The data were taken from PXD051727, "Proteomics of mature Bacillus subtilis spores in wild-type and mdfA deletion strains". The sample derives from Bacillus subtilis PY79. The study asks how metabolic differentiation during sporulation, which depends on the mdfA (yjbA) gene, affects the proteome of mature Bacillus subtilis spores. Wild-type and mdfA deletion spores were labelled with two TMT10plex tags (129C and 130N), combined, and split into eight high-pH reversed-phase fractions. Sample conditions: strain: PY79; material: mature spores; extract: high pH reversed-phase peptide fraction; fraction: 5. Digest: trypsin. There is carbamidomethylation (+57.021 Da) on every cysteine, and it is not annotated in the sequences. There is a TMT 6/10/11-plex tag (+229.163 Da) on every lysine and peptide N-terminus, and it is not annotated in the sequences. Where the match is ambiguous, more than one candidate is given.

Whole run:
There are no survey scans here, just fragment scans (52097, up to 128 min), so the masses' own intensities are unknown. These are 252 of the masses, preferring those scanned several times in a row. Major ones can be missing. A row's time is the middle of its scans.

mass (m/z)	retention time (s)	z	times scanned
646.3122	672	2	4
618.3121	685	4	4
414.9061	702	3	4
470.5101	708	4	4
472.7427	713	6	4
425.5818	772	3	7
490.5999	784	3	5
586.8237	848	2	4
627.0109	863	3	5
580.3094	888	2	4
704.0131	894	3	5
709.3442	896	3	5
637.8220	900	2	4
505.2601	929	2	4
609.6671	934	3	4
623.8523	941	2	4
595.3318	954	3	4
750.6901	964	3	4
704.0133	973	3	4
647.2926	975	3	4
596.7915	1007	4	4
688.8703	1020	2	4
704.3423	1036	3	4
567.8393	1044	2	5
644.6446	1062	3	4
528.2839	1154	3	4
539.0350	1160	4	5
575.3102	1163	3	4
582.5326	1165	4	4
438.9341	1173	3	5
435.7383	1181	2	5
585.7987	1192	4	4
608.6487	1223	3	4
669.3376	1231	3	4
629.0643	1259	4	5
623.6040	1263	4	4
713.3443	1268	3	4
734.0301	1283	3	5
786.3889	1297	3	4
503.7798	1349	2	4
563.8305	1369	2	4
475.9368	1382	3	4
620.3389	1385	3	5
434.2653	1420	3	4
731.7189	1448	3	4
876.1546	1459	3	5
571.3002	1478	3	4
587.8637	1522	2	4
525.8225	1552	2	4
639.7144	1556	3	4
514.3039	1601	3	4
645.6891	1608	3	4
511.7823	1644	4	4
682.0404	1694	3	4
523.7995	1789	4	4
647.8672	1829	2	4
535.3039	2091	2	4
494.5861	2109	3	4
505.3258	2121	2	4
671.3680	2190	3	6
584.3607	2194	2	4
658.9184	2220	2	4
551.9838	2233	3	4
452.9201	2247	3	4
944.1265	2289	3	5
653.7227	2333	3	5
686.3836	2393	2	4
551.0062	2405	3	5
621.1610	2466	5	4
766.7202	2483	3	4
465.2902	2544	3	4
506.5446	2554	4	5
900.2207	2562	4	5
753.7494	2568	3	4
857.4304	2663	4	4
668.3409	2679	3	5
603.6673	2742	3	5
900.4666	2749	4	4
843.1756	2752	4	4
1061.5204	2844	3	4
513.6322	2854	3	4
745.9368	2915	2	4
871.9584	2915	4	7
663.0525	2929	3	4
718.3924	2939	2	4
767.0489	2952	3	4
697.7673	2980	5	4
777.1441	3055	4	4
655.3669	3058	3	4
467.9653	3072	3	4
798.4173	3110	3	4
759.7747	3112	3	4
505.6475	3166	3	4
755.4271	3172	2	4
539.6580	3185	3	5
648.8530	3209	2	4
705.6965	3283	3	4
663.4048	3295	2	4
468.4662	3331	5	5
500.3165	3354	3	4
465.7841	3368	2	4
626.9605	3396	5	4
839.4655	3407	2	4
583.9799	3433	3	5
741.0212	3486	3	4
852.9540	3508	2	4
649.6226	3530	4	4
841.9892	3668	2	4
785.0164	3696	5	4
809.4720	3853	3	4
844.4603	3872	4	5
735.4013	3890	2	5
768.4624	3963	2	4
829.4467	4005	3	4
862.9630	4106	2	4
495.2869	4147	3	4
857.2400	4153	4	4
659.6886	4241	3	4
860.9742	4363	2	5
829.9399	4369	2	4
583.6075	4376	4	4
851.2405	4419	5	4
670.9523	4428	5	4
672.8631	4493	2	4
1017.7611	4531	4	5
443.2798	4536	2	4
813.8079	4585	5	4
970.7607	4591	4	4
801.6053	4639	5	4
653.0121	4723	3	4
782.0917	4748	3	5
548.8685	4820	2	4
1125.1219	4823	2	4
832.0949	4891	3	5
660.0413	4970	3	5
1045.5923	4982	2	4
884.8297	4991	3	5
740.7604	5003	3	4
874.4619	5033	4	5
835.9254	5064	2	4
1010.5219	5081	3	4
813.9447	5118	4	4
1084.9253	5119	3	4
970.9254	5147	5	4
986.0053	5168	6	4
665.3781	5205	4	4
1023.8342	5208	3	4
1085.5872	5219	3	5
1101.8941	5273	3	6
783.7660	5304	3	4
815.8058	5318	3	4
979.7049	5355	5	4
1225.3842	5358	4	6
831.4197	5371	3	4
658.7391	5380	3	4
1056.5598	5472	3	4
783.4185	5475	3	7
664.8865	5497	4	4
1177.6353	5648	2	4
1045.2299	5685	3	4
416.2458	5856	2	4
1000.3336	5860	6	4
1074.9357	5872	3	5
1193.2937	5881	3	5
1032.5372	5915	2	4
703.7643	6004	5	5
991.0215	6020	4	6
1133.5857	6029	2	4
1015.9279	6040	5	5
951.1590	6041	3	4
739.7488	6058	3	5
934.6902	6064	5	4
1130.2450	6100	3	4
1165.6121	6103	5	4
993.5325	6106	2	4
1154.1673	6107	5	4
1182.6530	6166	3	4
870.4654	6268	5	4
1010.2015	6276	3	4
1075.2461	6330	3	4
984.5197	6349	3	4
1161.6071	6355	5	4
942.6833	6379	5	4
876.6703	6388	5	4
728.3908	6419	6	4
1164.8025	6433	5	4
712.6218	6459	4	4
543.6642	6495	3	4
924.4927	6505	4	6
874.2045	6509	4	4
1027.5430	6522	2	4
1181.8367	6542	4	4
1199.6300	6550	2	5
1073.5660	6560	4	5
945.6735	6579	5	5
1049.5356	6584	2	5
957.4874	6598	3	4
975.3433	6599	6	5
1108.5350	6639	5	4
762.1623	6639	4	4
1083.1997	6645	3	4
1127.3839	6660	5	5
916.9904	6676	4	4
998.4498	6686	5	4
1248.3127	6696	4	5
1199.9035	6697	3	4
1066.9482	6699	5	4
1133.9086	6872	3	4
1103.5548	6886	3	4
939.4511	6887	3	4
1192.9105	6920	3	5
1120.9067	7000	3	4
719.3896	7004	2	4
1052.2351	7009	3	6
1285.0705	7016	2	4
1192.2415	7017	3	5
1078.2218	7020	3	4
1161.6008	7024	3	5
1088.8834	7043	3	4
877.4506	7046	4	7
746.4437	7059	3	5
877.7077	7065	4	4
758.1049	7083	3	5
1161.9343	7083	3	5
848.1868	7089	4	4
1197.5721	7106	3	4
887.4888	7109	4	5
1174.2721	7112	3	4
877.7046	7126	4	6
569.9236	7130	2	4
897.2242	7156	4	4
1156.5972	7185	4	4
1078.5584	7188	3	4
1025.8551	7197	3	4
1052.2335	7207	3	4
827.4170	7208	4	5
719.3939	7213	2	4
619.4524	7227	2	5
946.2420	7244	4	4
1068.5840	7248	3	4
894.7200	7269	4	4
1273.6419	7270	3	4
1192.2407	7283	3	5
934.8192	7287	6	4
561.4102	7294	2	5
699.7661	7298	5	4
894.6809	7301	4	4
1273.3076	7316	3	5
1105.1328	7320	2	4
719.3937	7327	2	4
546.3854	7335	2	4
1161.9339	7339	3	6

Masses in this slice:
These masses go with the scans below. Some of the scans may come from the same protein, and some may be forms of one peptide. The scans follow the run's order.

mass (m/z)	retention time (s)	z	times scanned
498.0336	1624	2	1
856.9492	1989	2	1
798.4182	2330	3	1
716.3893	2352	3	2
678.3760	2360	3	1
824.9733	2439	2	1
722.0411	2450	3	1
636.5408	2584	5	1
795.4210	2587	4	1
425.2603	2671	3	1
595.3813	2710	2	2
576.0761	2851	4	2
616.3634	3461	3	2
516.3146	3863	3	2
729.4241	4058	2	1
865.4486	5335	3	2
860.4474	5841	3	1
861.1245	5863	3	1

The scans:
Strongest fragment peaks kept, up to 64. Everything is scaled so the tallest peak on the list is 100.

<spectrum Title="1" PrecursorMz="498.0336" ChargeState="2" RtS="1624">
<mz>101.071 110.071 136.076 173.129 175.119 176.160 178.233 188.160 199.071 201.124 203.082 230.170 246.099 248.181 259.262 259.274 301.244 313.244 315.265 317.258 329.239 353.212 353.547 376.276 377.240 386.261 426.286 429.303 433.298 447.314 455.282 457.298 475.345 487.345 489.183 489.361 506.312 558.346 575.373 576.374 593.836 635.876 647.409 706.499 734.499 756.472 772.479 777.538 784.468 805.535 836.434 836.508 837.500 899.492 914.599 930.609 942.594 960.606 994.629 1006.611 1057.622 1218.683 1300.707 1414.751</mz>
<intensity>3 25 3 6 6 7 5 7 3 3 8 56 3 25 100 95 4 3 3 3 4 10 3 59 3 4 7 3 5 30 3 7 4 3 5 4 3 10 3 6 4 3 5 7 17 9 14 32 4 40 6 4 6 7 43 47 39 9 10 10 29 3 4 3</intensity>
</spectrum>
Ions assigned: -
Interpretation: none found

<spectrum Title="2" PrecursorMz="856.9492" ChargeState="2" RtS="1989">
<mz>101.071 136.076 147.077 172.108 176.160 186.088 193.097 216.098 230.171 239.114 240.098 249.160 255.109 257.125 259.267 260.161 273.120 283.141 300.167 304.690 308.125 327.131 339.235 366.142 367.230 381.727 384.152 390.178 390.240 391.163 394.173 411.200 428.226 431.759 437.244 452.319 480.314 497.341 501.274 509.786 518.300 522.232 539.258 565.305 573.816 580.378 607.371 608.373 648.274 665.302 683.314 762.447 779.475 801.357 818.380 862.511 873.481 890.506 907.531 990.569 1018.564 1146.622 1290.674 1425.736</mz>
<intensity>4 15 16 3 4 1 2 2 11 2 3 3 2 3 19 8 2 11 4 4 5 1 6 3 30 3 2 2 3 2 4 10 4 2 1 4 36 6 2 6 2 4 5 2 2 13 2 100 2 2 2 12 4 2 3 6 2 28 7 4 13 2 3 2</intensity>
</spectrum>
Ions assigned: {"y1+ +Q": 147.077, "y2+ +I": 260.161, "b1+ +H": 367.230, "b2+ +L": 480.314, "b3+ +Q": 608.373, "b5+ +PG": 762.447, "b6+ +Q": 890.506, "b7+ +Q": 1018.564, "b7++": 509.786, "b8+ +Q": 1146.622, "b8++": 573.816, "b10+ +SG": 1290.674, "b6-NH3+": 873.481, "b6-NH3++": 437.244, "b7-NH3++": 501.274, "b8-NH3++": 565.305, "a1+": 339.235, "a2+": 452.319, "a3+": 580.378, "a6+": 862.511, "a7+": 990.569, "GQ internal": 186.088, "QS internal": 216.098, "QSG-H2O internal": 255.109, "QQ internal": 257.125, "QSG internal": 273.120, "QPG internal": 283.141, "SGY internal": 308.125, "QPGQ internal": 411.200, "PGQQQ internal": 539.258, "imm(Q)": 101.071, "imm(Y)": 136.076, "tag ion": 230.171}
Interpretation: HLQPGQQQSGYIQ, 0.99
From: Uncharacterized protein YuzM (yuzM, C0H3R1)

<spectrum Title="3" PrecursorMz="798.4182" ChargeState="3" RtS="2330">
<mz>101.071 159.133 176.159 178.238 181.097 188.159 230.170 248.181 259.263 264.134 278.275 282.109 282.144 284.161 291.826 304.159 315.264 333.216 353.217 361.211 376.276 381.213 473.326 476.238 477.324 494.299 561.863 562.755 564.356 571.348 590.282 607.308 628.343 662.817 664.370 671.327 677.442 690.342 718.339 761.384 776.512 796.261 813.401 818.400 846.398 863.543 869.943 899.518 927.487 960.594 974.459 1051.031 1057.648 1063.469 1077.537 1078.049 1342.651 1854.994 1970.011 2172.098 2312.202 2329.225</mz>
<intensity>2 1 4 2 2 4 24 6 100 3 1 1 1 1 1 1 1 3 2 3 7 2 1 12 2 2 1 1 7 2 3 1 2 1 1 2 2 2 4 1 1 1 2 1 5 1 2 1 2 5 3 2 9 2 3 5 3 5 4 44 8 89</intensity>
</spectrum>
Ions assigned: {"y1+ +K": 376.276, "y2+ +T": 477.324, "y3+ +S": 564.356, "y4+ +I": 677.442, "y5+ +V": 776.512, "y6+ +S": 863.543, "y7+ +P": 960.594, "y8+ +P": 1057.648, "b1+ +M": 361.211, "b2+ +D": 476.238, "b3+ +N": 590.282, "b4+ +Q": 718.339, "b5+ +Q": 846.398, "b6+ +Q": 974.459, "a1+": 333.216, "a4+": 690.342, "a5+": 818.400, "imm(Q)": 101.071, "tag ion": 230.170}
Interpretation: MDNQQQSQM[Oxidation]PPSVISTK, 0.90
From: Uncharacterized protein YuzM (yuzM, C0H3R1)

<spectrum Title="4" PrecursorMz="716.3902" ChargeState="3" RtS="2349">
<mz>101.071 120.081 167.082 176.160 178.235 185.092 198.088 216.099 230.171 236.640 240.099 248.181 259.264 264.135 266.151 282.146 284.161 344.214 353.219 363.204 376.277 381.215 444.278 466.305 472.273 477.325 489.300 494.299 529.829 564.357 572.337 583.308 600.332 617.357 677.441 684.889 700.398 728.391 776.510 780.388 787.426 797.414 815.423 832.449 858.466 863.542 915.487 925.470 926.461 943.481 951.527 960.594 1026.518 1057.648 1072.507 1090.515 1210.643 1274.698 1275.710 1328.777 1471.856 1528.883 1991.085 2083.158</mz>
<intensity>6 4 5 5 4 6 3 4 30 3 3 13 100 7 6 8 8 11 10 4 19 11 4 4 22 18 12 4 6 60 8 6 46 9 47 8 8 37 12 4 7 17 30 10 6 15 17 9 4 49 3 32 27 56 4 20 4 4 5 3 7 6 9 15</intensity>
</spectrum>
Compared with scan 3, the neutral mass is about 246.08 Da lighter. The peaks in common include that scan's y1+, y2+, y3+, y4+, y5+, y6+, y7+ and y8+. Moved by the same mass: scan 3's b6+ to 728.391 (b4+ here).
Ions assigned: {"y1+ +K": 376.277, "y2+ +T": 477.325, "y3+ +S": 564.357, "y4+ +I": 677.441, "y5+ +V": 776.510, "y6+ +S": 863.542, "y7+ +P": 960.594, "y8+ +P": 1057.648, "b1+ +N": 344.214, "b2+ +Q": 472.273, "b3+ +Q": 600.332, "b4+ +Q": 728.391, "b5+ +S": 815.423, "b6+ +Q": 943.481, "b7+ +M[Oxidation]": 1090.515, "b3-NH3+": 583.308, "b5-H2O+": 797.414, "b6-H2O+": 925.470, "b6-NH3+": 926.461, "b7-CH4SO+": 1026.518, "b7-H2O+": 1072.507, "a2+": 444.278, "a3+": 572.337, "a4+": 700.398, "a5+": 787.426, "a6+": 915.487, "PS-H2O internal": 167.082, "PS internal": 185.092, "QS-H2O internal": 198.088, "QS internal": 216.099, "PPS-H2O internal": 264.135, "PSV-H2O internal": 266.151, "PPS internal": 282.146, "PSV internal": 284.161, "PPSV internal": 381.215, "PPSVI internal": 494.299, "imm(Q)": 101.071, "tag ion": 230.171}
Interpretation: NQQQSQM[Oxidation]PPSVISTK, 0.99
From: Uncharacterized protein YuzM (yuzM, C0H3R1)

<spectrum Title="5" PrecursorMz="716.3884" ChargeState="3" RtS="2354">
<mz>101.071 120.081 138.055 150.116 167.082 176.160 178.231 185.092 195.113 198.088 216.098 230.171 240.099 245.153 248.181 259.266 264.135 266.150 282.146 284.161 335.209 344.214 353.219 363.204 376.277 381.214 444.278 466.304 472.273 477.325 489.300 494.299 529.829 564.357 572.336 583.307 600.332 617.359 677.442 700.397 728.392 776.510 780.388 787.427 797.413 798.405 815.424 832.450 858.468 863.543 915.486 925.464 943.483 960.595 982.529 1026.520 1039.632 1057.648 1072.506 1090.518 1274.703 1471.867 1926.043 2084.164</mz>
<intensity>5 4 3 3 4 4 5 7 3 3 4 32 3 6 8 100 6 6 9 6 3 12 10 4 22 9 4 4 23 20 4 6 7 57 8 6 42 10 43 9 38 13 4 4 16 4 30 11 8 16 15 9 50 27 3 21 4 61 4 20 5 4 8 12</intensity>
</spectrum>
The same precursor as scan 4 and at about the same time. The peaks in common include that scan's y1+, y2+, y3+, y4+, y5+, y6+, y7+ and y8+.
Ions assigned: {"y1+ +K": 376.277, "y2+ +T": 477.325, "y3+ +S": 564.357, "y4+ +I": 677.442, "y5+ +V": 776.510, "y6+ +S": 863.543, "y7+ +P": 960.595, "y8+ +P": 1057.648, "b1+ +N": 344.214, "b2+ +Q": 472.273, "b3+ +Q": 600.332, "b4+ +Q": 728.392, "b5+ +S": 815.424, "b6+ +Q": 943.483, "b7+ +M[Oxidation]": 1090.518, "y8-H2O+": 1039.632, "b3-NH3+": 583.307, "b5-H2O+": 797.413, "b6-H2O+": 925.464, "b7-CH4SO+": 1026.520, "b7-H2O+": 1072.506, "a2+": 444.278, "a3+": 572.336, "a4+": 700.397, "a5+": 787.427, "a6+": 915.486, "PS-H2O internal": 167.082, "PS internal": 185.092, "PP internal": 195.113, "QS-H2O internal": 198.088, "QS internal": 216.098, "PPS-H2O internal": 264.135, "PSV-H2O internal": 266.150, "PPS internal": 282.146, "PSV internal": 284.161, "PPSV internal": 381.214, "PPSVI internal": 494.299, "imm(Q)": 101.071, "tag ion": 230.171}
Interpretation: NQQQSQM[Oxidation]PPSVISTK, 0.99
From: Uncharacterized protein YuzM (yuzM, C0H3R1)

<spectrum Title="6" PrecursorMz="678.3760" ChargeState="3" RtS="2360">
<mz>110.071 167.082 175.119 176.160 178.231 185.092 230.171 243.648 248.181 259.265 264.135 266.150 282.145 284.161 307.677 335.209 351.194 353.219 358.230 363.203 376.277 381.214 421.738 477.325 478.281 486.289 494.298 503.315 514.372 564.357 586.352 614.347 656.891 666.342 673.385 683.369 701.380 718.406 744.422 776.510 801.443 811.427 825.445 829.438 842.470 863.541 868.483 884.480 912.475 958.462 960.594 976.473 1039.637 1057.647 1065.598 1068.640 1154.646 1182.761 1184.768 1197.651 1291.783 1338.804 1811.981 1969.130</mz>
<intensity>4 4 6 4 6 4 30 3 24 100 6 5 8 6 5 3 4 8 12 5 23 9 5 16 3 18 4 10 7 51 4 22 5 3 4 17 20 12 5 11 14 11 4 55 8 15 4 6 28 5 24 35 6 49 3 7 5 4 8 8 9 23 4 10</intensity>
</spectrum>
Relative to scan 5, the neutral mass is about 114.04 Da lighter. Recurring here: scan 5's y1+, y2+, y3+, y5+, y6+, y7+ and y8+. Shifted by that mass: scan 5's b2+ to 358.230 (b1+ here), b3+ to 486.289 (b2+ here), b4+ to 614.347 (b3+ here), b5+ to 701.380 (b4+ here), b6+ to 829.438 (b5+ here).
Ions assigned: {"y1+ +K": 376.277, "y2+ +T": 477.325, "y3+ +S": 564.357, "y5+ +VI": 776.510, "y6+ +S": 863.541, "y7+ +P": 960.594, "y8+ +P": 1057.647, "b1+ +Q": 358.230, "b2+ +Q": 486.289, "b3+ +Q": 614.347, "b4+ +S": 701.380, "b5+ +Q": 829.438, "b6+ +M[Oxidation]": 976.473, "y8-H2O+": 1039.637, "b4-H2O+": 683.369, "b5-H2O+": 811.427, "b6-CH4SO+": 912.475, "b6-H2O+": 958.462, "a3+": 586.352, "a4+": 673.385, "a5+": 801.443, "PS-H2O internal": 167.082, "PS internal": 185.092, "PPS-H2O internal": 264.135, "PSV-H2O internal": 266.150, "PPS internal": 282.145, "PSV internal": 284.161, "PPSV internal": 381.214, "PPSVI internal": 494.298, "tag ion": 230.171}
Interpretation: QQQSQM[Oxidation]PPSVISTK, 0.99
From: Uncharacterized protein YuzM (yuzM, C0H3R1)

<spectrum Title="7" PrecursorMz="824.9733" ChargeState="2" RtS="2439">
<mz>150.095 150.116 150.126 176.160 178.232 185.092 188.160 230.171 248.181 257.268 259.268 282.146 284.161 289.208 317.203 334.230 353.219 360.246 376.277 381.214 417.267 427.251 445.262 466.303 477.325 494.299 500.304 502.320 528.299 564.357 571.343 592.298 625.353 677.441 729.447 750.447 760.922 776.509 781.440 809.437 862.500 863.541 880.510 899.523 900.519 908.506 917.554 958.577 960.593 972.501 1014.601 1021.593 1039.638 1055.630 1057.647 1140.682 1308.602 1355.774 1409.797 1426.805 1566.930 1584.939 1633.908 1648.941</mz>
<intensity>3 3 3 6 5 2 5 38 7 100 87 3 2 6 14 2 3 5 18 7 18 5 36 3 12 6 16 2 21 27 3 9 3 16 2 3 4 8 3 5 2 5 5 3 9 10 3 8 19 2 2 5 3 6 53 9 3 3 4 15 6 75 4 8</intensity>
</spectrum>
Against scan 6, the neutral mass is about 384.17 Da lighter. Shared peaks include scan 6's y1+, y2+, y3+, y5+, y6+, y7+ and y8+. Shifted by that mass: scan 6's b4+ to 317.203 (b1+ here), b5+ to 445.262 (b2+ here), b6+ to 592.298 (b3+ here).
Ions assigned: {"y1+ +K": 376.277, "y2+ +T": 477.325, "y3+ +S": 564.357, "y4+ +I": 677.441, "y5+ +V": 776.509, "y6+ +S": 863.541, "y7+ +P": 960.593, "y8+ +P": 1057.647, "b1+ +S": 317.203, "b2+ +Q": 445.262, "b3+ +M[Oxidation]": 592.298, "b7+": 972.501, "y8-H2O+": 1039.638, "y9-CH4SO+": 1140.682, "b2-H2O+": 427.251, "b3-CH4SO+": 528.299, "b4-CH4SO+": 625.353, "b6-CH4SO+": 809.437, "b7-CH4SO+": 908.506, "b8-CH4SO+": 1021.593, "a1+": 289.208, "a2+": 417.267, "prec+": 1648.941, "PPS internal": 282.146, "PSV internal": 284.161, "PPSV internal": 381.214, "PPSVI internal": 494.299, "tag ion": 230.171}
Interpretation: SQM[Oxidation]PPSVISTK, 0.99
From: Uncharacterized protein YuzM (yuzM, C0H3R1)

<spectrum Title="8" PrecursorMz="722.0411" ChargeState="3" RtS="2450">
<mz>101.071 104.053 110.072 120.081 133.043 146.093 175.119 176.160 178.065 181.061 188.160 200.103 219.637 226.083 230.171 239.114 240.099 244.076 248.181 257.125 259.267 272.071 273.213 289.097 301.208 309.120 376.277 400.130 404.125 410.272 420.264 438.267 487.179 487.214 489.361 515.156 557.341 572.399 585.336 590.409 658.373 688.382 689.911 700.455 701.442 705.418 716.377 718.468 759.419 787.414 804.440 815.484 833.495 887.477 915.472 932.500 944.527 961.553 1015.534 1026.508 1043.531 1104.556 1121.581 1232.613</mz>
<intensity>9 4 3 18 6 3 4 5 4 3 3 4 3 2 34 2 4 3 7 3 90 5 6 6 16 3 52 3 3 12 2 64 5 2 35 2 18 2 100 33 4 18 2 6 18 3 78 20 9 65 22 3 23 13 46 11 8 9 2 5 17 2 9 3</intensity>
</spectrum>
Ions assigned: {"y1+ +K": 376.277, "y2+ +L": 489.361, "y3+ +T": 590.409, "y4+ +Q": 718.468, "y5+ +D": 833.495, "y6+ +Q": 961.553, "y7+ +C": 1121.581, "b1+ +A": 301.208, "b2+ +H": 438.267, "b2++": 219.637, "b3+ +F": 585.336, "b4+ +M": 716.377, "b5+ +A": 787.414, "b6+ +Q": 915.472, "b7+ +Q": 1043.531, "y3-H2O+": 572.399, "y4-H2O+": 700.455, "y4-NH3+": 701.442, "y5-H2O+": 815.484, "y6-NH3+": 944.527, "y7-NH3+": 1104.556, "y8-NH3+": 1232.613, "b7-NH3+": 1026.508, "a1+": 273.213, "a2+": 410.272, "a3+": 557.341, "a4+": 688.382, "a5+": 759.419, "a6+": 887.477, "a7+": 1015.534, "AQ internal": 200.103, "QQ internal": 257.125, "QC internal": 289.097, "CQD internal": 404.125, "HFMA internal": 487.214, "imm(Q)": 101.071, "imm(M)": 104.053, "imm(H)": 110.072, "imm(F)": 120.081, "imm(C(cam))": 133.043, "tag ion": 230.171}
Interpretation: AHFMAQQCQDQTLK, 0.99
From: Uncharacterized protein YuzM (yuzM, C0H3R1)

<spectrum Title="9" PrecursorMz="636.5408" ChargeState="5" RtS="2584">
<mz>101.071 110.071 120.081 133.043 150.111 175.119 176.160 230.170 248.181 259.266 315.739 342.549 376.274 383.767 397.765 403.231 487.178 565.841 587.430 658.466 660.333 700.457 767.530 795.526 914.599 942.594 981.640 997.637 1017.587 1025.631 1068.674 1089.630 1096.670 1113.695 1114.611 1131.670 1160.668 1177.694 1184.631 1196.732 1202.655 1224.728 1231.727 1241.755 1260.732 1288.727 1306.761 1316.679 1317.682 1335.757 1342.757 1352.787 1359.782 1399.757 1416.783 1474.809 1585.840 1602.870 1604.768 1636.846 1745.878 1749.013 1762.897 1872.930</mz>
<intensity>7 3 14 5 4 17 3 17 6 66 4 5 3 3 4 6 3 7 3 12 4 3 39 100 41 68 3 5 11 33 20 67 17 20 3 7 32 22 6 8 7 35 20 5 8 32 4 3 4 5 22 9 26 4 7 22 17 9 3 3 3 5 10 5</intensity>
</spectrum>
Ions assigned: {"y1+ +R": 175.119, "y3+ +LD": 403.231, "y5+ +QE": 660.333, "y6+ +K": 1017.587, "y7++ +L": 565.841, "y8+ +T": 1231.727, "y9+ +Q": 1359.782, "y10+ +D": 1474.809, "y11+ +Q": 1602.870, "y12+ +C": 1762.897, "b1+ +K": 587.430, "b2+ +A": 658.466, "b3+ +H": 795.526, "b4+ +F": 942.594, "b5+ +M[Oxidation]": 1089.630, "b6+ +A": 1160.668, "b7+ +Q": 1288.727, "b8+ +Q": 1416.783, "y9-NH3+": 1342.757, "y11-NH3+": 1585.840, "y12-NH3+": 1745.878, "b5-CH4SO+": 1025.631, "b6-CH4SO+": 1096.670, "b7-CH4SO+": 1224.728, "b8-CH4SO+": 1352.787, "b8-NH3+": 1399.757, "a3+": 767.530, "a4+": 914.599, "a7+": 1260.732, "QTLK internal": 700.457, "imm(Q)": 101.071, "imm(H)": 110.071, "imm(F)": 120.081, "imm(C(cam))": 133.043, "tag ion": 230.170}
Interpretation: KAHFM[Oxidation]AQQCQDQTLKQELDR, 0.99
From: Uncharacterized protein YuzM (yuzM, C0H3R1)

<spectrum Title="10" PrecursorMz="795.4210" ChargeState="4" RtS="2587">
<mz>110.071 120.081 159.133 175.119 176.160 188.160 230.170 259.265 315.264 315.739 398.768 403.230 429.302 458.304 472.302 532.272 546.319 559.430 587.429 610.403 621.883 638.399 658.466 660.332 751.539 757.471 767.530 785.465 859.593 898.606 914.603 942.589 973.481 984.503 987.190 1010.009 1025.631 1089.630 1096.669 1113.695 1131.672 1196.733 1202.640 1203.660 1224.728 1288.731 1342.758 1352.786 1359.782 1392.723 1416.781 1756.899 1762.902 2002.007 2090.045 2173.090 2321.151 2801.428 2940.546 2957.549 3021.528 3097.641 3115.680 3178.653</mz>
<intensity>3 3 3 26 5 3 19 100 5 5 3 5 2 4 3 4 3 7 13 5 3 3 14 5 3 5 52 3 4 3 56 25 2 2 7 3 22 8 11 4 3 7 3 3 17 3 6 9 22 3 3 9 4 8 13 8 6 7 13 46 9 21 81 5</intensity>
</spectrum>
The same neutral mass as scan 9, in a different charge state and at about the same time. Recurring here: that scan's b5+, b7+, b8+, y1+, y3+, y5+, y9+ and y12+.
Ions assigned: {"y1+ +R": 175.119, "y3+ +LD": 403.230, "y4+ +E": 532.272, "y5+ +Q": 660.332, "y9+": 1359.782, "y12+ +CQD": 1762.902, "y14++ +QQ": 1010.009, "y15+ +A": 2090.045, "b1+ +K": 587.429, "b2+ +A": 658.466, "b4+ +HF": 942.589, "b5+ +M[Oxidation]": 1089.630, "b7+ +AQ": 1288.731, "b8+ +Q": 1416.781, "y9-NH3+": 1342.758, "y16-CH4SO+": 2173.090, "b5-CH4SO+": 1025.631, "b6-CH4SO+": 1096.669, "b7-CH4SO+": 1224.728, "b8-CH4SO+": 1352.786, "b19-CH4SO+": 2940.546, "a1+": 559.430, "a3+": 767.530, "a4+": 914.603, "prec+": 3178.653, "imm(H)": 110.071, "imm(F)": 120.081, "tag ion": 230.170}
Interpretation: KAHFM[Oxidation]AQQCQDQTLKQELDR, 0.99
From: Uncharacterized protein YuzM (yuzM, C0H3R1)

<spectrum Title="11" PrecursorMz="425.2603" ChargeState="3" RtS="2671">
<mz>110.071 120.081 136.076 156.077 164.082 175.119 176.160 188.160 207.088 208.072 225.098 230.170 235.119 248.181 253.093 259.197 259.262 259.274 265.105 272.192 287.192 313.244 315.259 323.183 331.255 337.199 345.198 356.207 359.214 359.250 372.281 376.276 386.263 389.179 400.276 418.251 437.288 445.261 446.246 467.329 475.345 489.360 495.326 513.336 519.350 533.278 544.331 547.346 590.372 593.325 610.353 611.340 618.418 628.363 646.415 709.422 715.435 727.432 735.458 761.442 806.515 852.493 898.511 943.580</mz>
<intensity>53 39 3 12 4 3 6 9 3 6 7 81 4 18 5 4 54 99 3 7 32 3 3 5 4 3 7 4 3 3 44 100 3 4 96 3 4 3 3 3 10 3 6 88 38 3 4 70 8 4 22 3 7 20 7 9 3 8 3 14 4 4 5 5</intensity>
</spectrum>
Ions assigned: -
Interpretation: no reliable match

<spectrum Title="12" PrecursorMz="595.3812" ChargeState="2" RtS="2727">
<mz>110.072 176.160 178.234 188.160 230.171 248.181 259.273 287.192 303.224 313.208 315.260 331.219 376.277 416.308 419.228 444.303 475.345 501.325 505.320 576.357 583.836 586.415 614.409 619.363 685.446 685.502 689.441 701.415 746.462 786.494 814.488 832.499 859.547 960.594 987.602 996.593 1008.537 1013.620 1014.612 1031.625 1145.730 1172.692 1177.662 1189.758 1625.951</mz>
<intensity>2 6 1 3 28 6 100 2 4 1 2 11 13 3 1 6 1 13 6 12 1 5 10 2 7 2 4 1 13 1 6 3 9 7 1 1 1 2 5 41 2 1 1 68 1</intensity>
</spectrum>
Ions assigned: {"y1+ +K": 376.277, "y2+ +E": 505.320, "y3+ +A": 576.357, "y4+ +I": 689.441, "y5+ +G": 746.462, "y6+ +L": 859.547, "b1+ +T": 331.219, "b2+ +L": 444.303, "b3+ +G": 501.325, "b4+ +I": 614.409, "b5+ +A": 685.446, "b6+ +E": 814.488, "a1+": 303.224, "a2+": 416.308, "a4+": 586.415, "a6+": 786.494, "prec+": 1189.758, "tag ion": 230.171}
Interpretation: TLGIAEK, 0.99
From: Transition state regulatory protein AbrB (abrB, P08874)

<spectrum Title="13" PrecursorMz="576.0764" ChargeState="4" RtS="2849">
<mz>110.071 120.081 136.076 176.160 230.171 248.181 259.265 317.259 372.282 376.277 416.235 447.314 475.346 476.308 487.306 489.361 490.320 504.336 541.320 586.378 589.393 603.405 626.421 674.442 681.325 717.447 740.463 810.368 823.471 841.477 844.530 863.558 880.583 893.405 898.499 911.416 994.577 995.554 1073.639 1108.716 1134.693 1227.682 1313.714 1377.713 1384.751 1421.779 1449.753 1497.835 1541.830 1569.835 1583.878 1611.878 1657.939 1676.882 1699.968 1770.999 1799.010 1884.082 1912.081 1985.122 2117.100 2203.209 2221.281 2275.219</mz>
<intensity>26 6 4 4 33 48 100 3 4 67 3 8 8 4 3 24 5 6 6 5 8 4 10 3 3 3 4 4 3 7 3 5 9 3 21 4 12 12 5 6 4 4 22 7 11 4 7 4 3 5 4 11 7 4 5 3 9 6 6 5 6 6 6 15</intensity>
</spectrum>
Ions assigned: -
Interpretation: not identified
Some peaks fit a peptide that may have been co-isolated: SFGCETVNVQK/3 at m/z 576.31, with y1+ 376.277, y2+ 504.336, y3+ 603.405, b4+ 681.325, y4+ 717.447, b5+ 810.368, b6+ 911.416

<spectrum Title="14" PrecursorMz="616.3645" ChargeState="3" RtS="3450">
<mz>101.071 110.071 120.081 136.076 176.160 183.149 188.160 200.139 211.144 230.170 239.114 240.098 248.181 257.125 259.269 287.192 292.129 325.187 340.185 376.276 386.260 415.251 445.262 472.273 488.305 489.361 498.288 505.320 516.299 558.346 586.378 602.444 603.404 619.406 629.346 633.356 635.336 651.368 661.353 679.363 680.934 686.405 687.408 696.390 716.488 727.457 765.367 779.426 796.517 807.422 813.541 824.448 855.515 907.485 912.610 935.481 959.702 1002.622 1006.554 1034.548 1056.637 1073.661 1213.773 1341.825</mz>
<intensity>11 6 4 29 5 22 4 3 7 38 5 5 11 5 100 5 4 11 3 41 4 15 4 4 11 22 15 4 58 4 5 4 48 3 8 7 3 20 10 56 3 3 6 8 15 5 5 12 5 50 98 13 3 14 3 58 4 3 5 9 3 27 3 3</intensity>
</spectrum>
Ions assigned: {"y1+ +K": 376.276, "y2+ +L": 489.361, "y3+ +N": 603.404, "y4+ +I": 716.488, "y5+ +P": 813.541, "y6+ +V": 912.610, "b1+ +G": 287.192, "b2+ +Q": 415.251, "b3+ +T": 516.299, "b4+ +Y": 679.363, "b5+ +Q": 807.422, "b6+ +Q": 935.481, "b7+ +V": 1034.548, "y3-NH3+": 586.378, "y5-NH3+": 796.517, "b3-H2O+": 498.288, "b4-H2O+": 661.353, "a3+": 488.305, "a4+": 651.368, "a5+": 779.426, "a6+": 907.485, "a7+": 1006.554, "PI-CO internal": 183.149, "PI internal": 211.144, "QQ internal": 257.125, "YQ internal": 292.129, "QVP internal": 325.187, "imm(Q)": 101.071, "imm(Y)": 136.076, "tag ion": 230.170}
Interpretation: GQTYQQVPINLK, 0.99
From: Putative phage-related protein YobO (yobO, O34433)

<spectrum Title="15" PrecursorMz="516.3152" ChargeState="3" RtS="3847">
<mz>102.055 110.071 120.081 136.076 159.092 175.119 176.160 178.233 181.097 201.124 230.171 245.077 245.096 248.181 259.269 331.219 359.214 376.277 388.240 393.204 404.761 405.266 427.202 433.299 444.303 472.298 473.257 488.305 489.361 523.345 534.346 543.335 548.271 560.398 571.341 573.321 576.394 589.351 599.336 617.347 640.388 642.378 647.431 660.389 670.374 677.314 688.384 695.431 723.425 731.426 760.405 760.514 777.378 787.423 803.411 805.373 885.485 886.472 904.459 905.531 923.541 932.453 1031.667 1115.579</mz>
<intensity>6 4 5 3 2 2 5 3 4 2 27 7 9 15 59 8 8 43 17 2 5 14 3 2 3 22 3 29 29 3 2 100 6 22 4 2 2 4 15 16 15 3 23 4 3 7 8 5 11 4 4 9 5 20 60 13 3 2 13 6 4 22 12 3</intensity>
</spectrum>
Ions assigned: {"y1+ +K": 376.277, "y2+ +I": 489.361, "y3+ +A": 560.398, "y4+ +S": 647.431, "y5+ +L": 760.514, "b1+ +E": 359.214, "b2+ +L": 472.298, "b3+ +A": 543.335, "b4+ +P": 640.388, "b5+ +M[Oxidation]": 787.423, "b5-CH4SO+": 723.425, "b7-CH4SO+": 923.541, "a1+": 331.219, "a2+": 444.303, "imm(E)": 102.055, "tag ion": 230.171}
Interpretation: ELAPM[Oxidation]LSAIK, 0.99
From: Uncharacterized protein YjzB (yjzB, O34891)

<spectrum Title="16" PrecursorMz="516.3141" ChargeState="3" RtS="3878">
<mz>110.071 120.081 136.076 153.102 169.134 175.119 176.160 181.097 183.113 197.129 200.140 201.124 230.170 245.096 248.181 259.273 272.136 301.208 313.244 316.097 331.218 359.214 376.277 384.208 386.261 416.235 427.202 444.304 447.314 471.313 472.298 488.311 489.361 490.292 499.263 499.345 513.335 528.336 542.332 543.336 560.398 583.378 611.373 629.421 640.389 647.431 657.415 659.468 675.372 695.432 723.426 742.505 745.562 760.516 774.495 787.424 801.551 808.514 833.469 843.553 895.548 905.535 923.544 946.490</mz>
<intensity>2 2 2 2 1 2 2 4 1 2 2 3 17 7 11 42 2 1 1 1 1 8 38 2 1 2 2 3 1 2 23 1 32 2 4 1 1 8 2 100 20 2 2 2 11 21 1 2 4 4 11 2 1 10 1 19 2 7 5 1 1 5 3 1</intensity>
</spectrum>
The same precursor as scan 15. Recurring here: scan 15's b3+, b4+, b5+, y1+, y2+, y3+, y4+ and y5+.
Ions assigned: {"y1+ +K": 376.277, "y2+ +I": 489.361, "y3+ +A": 560.398, "y4+ +S": 647.431, "y5+ +L": 760.516, "b1+ +E": 359.214, "b2+ +L": 472.298, "b3+ +A": 543.336, "b4+ +P": 640.389, "b5+ +M[Oxidation]": 787.424, "y4-H2O+": 629.421, "y5-H2O+": 742.505, "y6-CH4SO+": 843.553, "b5-CH4SO+": 723.426, "b7-CH4SO+": 923.544, "a1+": 331.218, "a2+": 444.304, "LS-H2O internal": 183.113, "LS internal": 201.124, "PM[Oxidation] internal": 245.096, "tag ion": 230.170}
Interpretation: ELAPM[Oxidation]LSAIK, 0.99
From: Uncharacterized protein YjzB (yjzB, O34891)

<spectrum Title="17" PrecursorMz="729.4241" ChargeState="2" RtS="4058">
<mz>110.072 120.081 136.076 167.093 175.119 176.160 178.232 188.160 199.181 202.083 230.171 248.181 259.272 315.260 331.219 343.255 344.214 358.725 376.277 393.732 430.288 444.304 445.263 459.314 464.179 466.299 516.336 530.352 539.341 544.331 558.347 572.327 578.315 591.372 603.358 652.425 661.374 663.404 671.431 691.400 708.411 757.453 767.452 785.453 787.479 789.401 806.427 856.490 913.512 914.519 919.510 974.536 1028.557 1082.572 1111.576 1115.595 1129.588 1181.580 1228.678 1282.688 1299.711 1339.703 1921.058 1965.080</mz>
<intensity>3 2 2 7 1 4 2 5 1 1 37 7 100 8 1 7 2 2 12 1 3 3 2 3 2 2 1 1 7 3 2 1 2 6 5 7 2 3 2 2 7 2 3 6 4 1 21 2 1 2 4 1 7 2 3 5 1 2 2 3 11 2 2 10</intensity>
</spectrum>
Ions assigned: {"y1+ +K": 376.277, "y2+ +Y": 539.341, "y3+ +I": 652.425, "y4+ +D": 767.452, "y5+ +F": 914.519, "y6+ +N": 1028.557, "y7+ +S": 1115.595, "b1+ +I": 343.255, "b2+ +S": 430.288, "b3+ +N": 544.331, "b4+ +F": 691.400, "b5+ +D": 806.427, "b6+ +I": 919.510, "b7+ +Y": 1082.572, "b5-NH3+": 789.401, "a1+": 315.260, "a3+": 516.336, "a4+": 663.404, "SNFD internal": 464.179, "imm(F)": 120.081, "imm(Y)": 136.076, "tag ion": 230.171}
Interpretation: ISNFDIYK, 0.99
From: Putative phage-related protein YobO (yobO, O34433)

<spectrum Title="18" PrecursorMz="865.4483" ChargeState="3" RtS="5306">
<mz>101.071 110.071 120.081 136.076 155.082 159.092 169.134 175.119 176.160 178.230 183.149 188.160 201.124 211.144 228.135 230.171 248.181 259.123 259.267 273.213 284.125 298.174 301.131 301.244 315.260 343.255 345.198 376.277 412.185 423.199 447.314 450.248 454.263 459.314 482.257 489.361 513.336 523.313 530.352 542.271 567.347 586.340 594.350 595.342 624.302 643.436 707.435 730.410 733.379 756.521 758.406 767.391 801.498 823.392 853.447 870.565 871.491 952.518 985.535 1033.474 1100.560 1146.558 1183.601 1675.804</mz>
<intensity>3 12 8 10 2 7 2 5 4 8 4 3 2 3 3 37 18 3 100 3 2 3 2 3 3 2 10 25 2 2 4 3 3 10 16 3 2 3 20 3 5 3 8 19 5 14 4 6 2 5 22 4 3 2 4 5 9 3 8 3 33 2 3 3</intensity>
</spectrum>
Ions assigned: {"y1+ +K": 376.277, "y2+ +M[Oxidation]": 523.313, "y3+ +A": 594.350, "y4+ +L": 707.435, "b1+ +D": 345.198, "b2+ +H": 482.257, "b3+ +L": 595.342, "b3++": 298.174, "b4+ +Y": 758.406, "b5+ +L": 871.491, "b6+ +N": 985.535, "b7+ +D": 1100.560, "b8++ +M[Oxidation]": 624.302, "y2-CH4SO+": 459.314, "y3-CH4SO+": 530.352, "y4-CH4SO+": 643.436, "y5-CH4SO+": 756.521, "y6-CH4SO+": 870.565, "b7-NH3++": 542.271, "b8-CH4SO+": 1183.601, "a2+": 454.263, "a3+": 567.347, "a4+": 730.410, "imm(H)": 110.071, "imm(Y)": 136.076, "imm(W)": 159.092, "tag ion": 230.171}
Interpretation: DHLYLNDM[Oxidation]LNWNLLAM[Oxidation]K, 0.90
From: Uncharacterized protein YuzM (yuzM, C0H3R1)
Probable second peptide in the scan: AGDLM[Oxidation]IITDHINFM[Oxidation]GTNPLIGPNEADFGAR/4 at m/z 866.19, with y1+ 175.119, y4+ 450.248, b4+ 586.340, b5+ 733.379, y10+ 1033.474, y11+ 1146.558

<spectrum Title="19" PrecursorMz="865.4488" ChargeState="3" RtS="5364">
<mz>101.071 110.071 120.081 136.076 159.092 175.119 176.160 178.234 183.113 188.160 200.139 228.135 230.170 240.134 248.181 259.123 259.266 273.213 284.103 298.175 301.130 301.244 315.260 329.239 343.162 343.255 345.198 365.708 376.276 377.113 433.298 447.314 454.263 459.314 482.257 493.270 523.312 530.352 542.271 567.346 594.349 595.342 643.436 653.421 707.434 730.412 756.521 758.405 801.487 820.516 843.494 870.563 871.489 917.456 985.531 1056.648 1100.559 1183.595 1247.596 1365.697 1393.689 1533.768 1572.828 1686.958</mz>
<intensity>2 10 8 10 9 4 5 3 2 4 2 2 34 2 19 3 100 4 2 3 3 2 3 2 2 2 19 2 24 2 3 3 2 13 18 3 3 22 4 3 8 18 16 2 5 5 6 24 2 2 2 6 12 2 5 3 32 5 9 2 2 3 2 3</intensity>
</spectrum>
The same precursor as scan 18. The peaks in common include that scan's b4+, b5+, b6+, b7+, y1+, y2+, y3+ and y4+.
Ions assigned: {"y1+ +K": 376.276, "y2+ +M[Oxidation]": 523.312, "y3+ +A": 594.349, "y4+ +L": 707.434, "y5+ +L": 820.516, "b1+ +D": 345.198, "b2+ +H": 482.257, "b3+ +L": 595.342, "b3++": 298.175, "b4+ +Y": 758.405, "b5+ +L": 871.489, "b6+ +N": 985.531, "b6++": 493.270, "b7+ +D": 1100.559, "b8+ +M[Oxidation]": 1247.596, "y2-CH4SO+": 459.314, "y3-CH4SO+": 530.352, "y4-CH4SO+": 643.436, "y5-CH4SO+": 756.521, "y6-CH4SO+": 870.563, "y7-CH4SO+": 1056.648, "b7-NH3++": 542.271, "b8-CH4SO+": 1183.595, "a2+": 454.263, "a3+": 567.346, "a4+": 730.412, "a5+": 843.494, "LN-CO internal": 200.139, "LN internal": 228.135, "NW internal": 301.130, "LND internal": 343.162, "NDM[Oxidation] internal": 377.113, "imm(H)": 110.071, "imm(Y)": 136.076, "imm(W)": 159.092, "tag ion": 230.170}
Interpretation: DHLYLNDM[Oxidation]LNWNLLAM[Oxidation]K, 0.90
From: Uncharacterized protein YuzM (yuzM, C0H3R1)

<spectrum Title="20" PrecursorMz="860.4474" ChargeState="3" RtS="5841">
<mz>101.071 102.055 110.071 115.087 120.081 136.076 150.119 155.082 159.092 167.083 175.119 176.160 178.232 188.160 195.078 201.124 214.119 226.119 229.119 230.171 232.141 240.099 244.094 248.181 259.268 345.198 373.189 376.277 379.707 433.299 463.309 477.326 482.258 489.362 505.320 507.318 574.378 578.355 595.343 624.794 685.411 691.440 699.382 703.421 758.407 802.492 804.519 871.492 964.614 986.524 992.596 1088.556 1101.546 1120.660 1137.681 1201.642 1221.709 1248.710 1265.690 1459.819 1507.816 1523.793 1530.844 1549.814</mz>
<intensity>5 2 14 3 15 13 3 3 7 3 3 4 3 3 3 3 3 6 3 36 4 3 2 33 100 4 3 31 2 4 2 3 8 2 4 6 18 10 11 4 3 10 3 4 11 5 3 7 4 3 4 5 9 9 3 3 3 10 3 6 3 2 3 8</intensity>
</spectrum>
Against scan 18, this peptide measures about 15.00 Da lighter. The peaks in common include that scan's b1+, b2+, b3+, b4+, b5+ and y1+.
Ions assigned: {"y1+ +K": 376.277, "y2+ +M": 507.318, "y3+ +A": 578.355, "y4+ +L": 691.440, "y5+ +L": 804.519, "b1+ +D": 345.198, "b2+ +H": 482.258, "b3+ +L": 595.343, "b4+ +Y": 758.407, "b4++": 379.707, "b5+ +L": 871.492, "b6+ +N[Deamidated]": 986.524, "b7+ +D": 1101.546, "b8++ +M[Oxidation]": 624.794, "imm(H)": 110.071, "imm(Y)": 136.076, "imm(W)": 159.092, "tag ion": 230.171}
Interpretation: DHLYLN[Deamidated]DM[Oxidation]LNWNLLAMK, 0.98
From: Uncharacterized protein YuzM (yuzM, C0H3R1)

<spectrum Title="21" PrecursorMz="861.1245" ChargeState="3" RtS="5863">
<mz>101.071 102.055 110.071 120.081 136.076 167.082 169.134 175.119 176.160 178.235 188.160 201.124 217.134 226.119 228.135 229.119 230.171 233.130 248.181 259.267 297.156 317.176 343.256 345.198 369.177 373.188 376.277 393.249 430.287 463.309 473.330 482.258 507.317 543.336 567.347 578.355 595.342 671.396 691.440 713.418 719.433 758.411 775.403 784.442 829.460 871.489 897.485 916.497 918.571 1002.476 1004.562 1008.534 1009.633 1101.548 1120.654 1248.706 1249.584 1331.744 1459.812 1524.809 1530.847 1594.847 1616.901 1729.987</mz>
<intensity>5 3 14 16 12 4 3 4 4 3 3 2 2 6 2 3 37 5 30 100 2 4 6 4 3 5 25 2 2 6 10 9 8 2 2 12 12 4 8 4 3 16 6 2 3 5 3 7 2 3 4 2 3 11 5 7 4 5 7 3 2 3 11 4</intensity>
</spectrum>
Ions assigned: {"y1+ +K": 376.277, "y2+ +M": 507.317, "y3+ +A": 578.355, "y4+ +L": 691.440, "y6+ +NL": 918.571, "b1+ +D": 345.198, "b2+ +H": 482.258, "b3+ +L": 595.342, "b4+ +Y": 758.411, "b5+ +L": 871.489, "b7+ +N[Deamidated]D": 1101.548, "a3+": 567.347, "imm(H)": 110.071, "imm(Y)": 136.076, "tag ion": 230.171}
Interpretation: DHLYLN[Deamidated]DM[Oxidation]LNWNLLAMK as its M+2 isotope, 0.70; alternatively DHLYLNDM[Oxidation]LNWNLLAMK as its M+3 isotope, 0.15; alternatively DHLYLNDMLNW[Oxidation]NLLAMK as its M+3 isotope, 0.05
From: Uncharacterized protein YuzM (yuzM, C0H3R1)

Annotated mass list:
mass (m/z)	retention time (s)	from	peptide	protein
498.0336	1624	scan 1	no label	-
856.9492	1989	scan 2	HLQPGQQQSGYIQ	yuzM
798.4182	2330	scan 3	MDNQQQSQM[Oxidation]PPSVISTK	yuzM
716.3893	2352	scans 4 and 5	NQQQSQM[Oxidation]PPSVISTK	yuzM
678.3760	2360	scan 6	QQQSQM[Oxidation]PPSVISTK	yuzM
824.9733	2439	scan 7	SQM[Oxidation]PPSVISTK	yuzM
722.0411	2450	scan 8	AHFMAQQCQDQTLK	yuzM
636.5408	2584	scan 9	KAHFM[Oxidation]AQQCQDQTLKQELDR	yuzM
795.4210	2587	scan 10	KAHFM[Oxidation]AQQCQDQTLKQELDR	yuzM
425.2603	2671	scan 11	no label	-
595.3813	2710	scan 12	TLGIAEK	abrB
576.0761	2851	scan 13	no label	-
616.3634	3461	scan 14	GQTYQQVPINLK	yobO
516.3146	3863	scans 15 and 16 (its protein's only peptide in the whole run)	ELAPM[Oxidation]LSAIK	yjzB (rests on one peptide)
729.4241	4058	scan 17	ISNFDIYK	yobO
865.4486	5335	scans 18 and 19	DHLYLNDM[Oxidation]LNWNLLAM[Oxidation]K	yuzM
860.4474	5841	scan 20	DHLYLN[Deamidated]DM[Oxidation]LNWNLLAMK	yuzM
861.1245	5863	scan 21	DHLYLN[Deamidated]DM[Oxidation]LNWNLLAMK as its M+2 isotope (modification uncertain)	yuzM

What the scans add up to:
- Scans 2, 3, 4, 5, 6, 7, 8, 9, 10, 18, 19, 20 and 21: 8 peptides of Uncharacterized protein YuzM (yuzM, C0H3R1). These scans cover residues 1-54 and 69-81 of its 81 residues.
- Scans 14 and 17: 2 peptides of Putative phage-related protein YobO (yobO, O34433). These scans cover residues 453-460 and 516-527 of its 806 residues.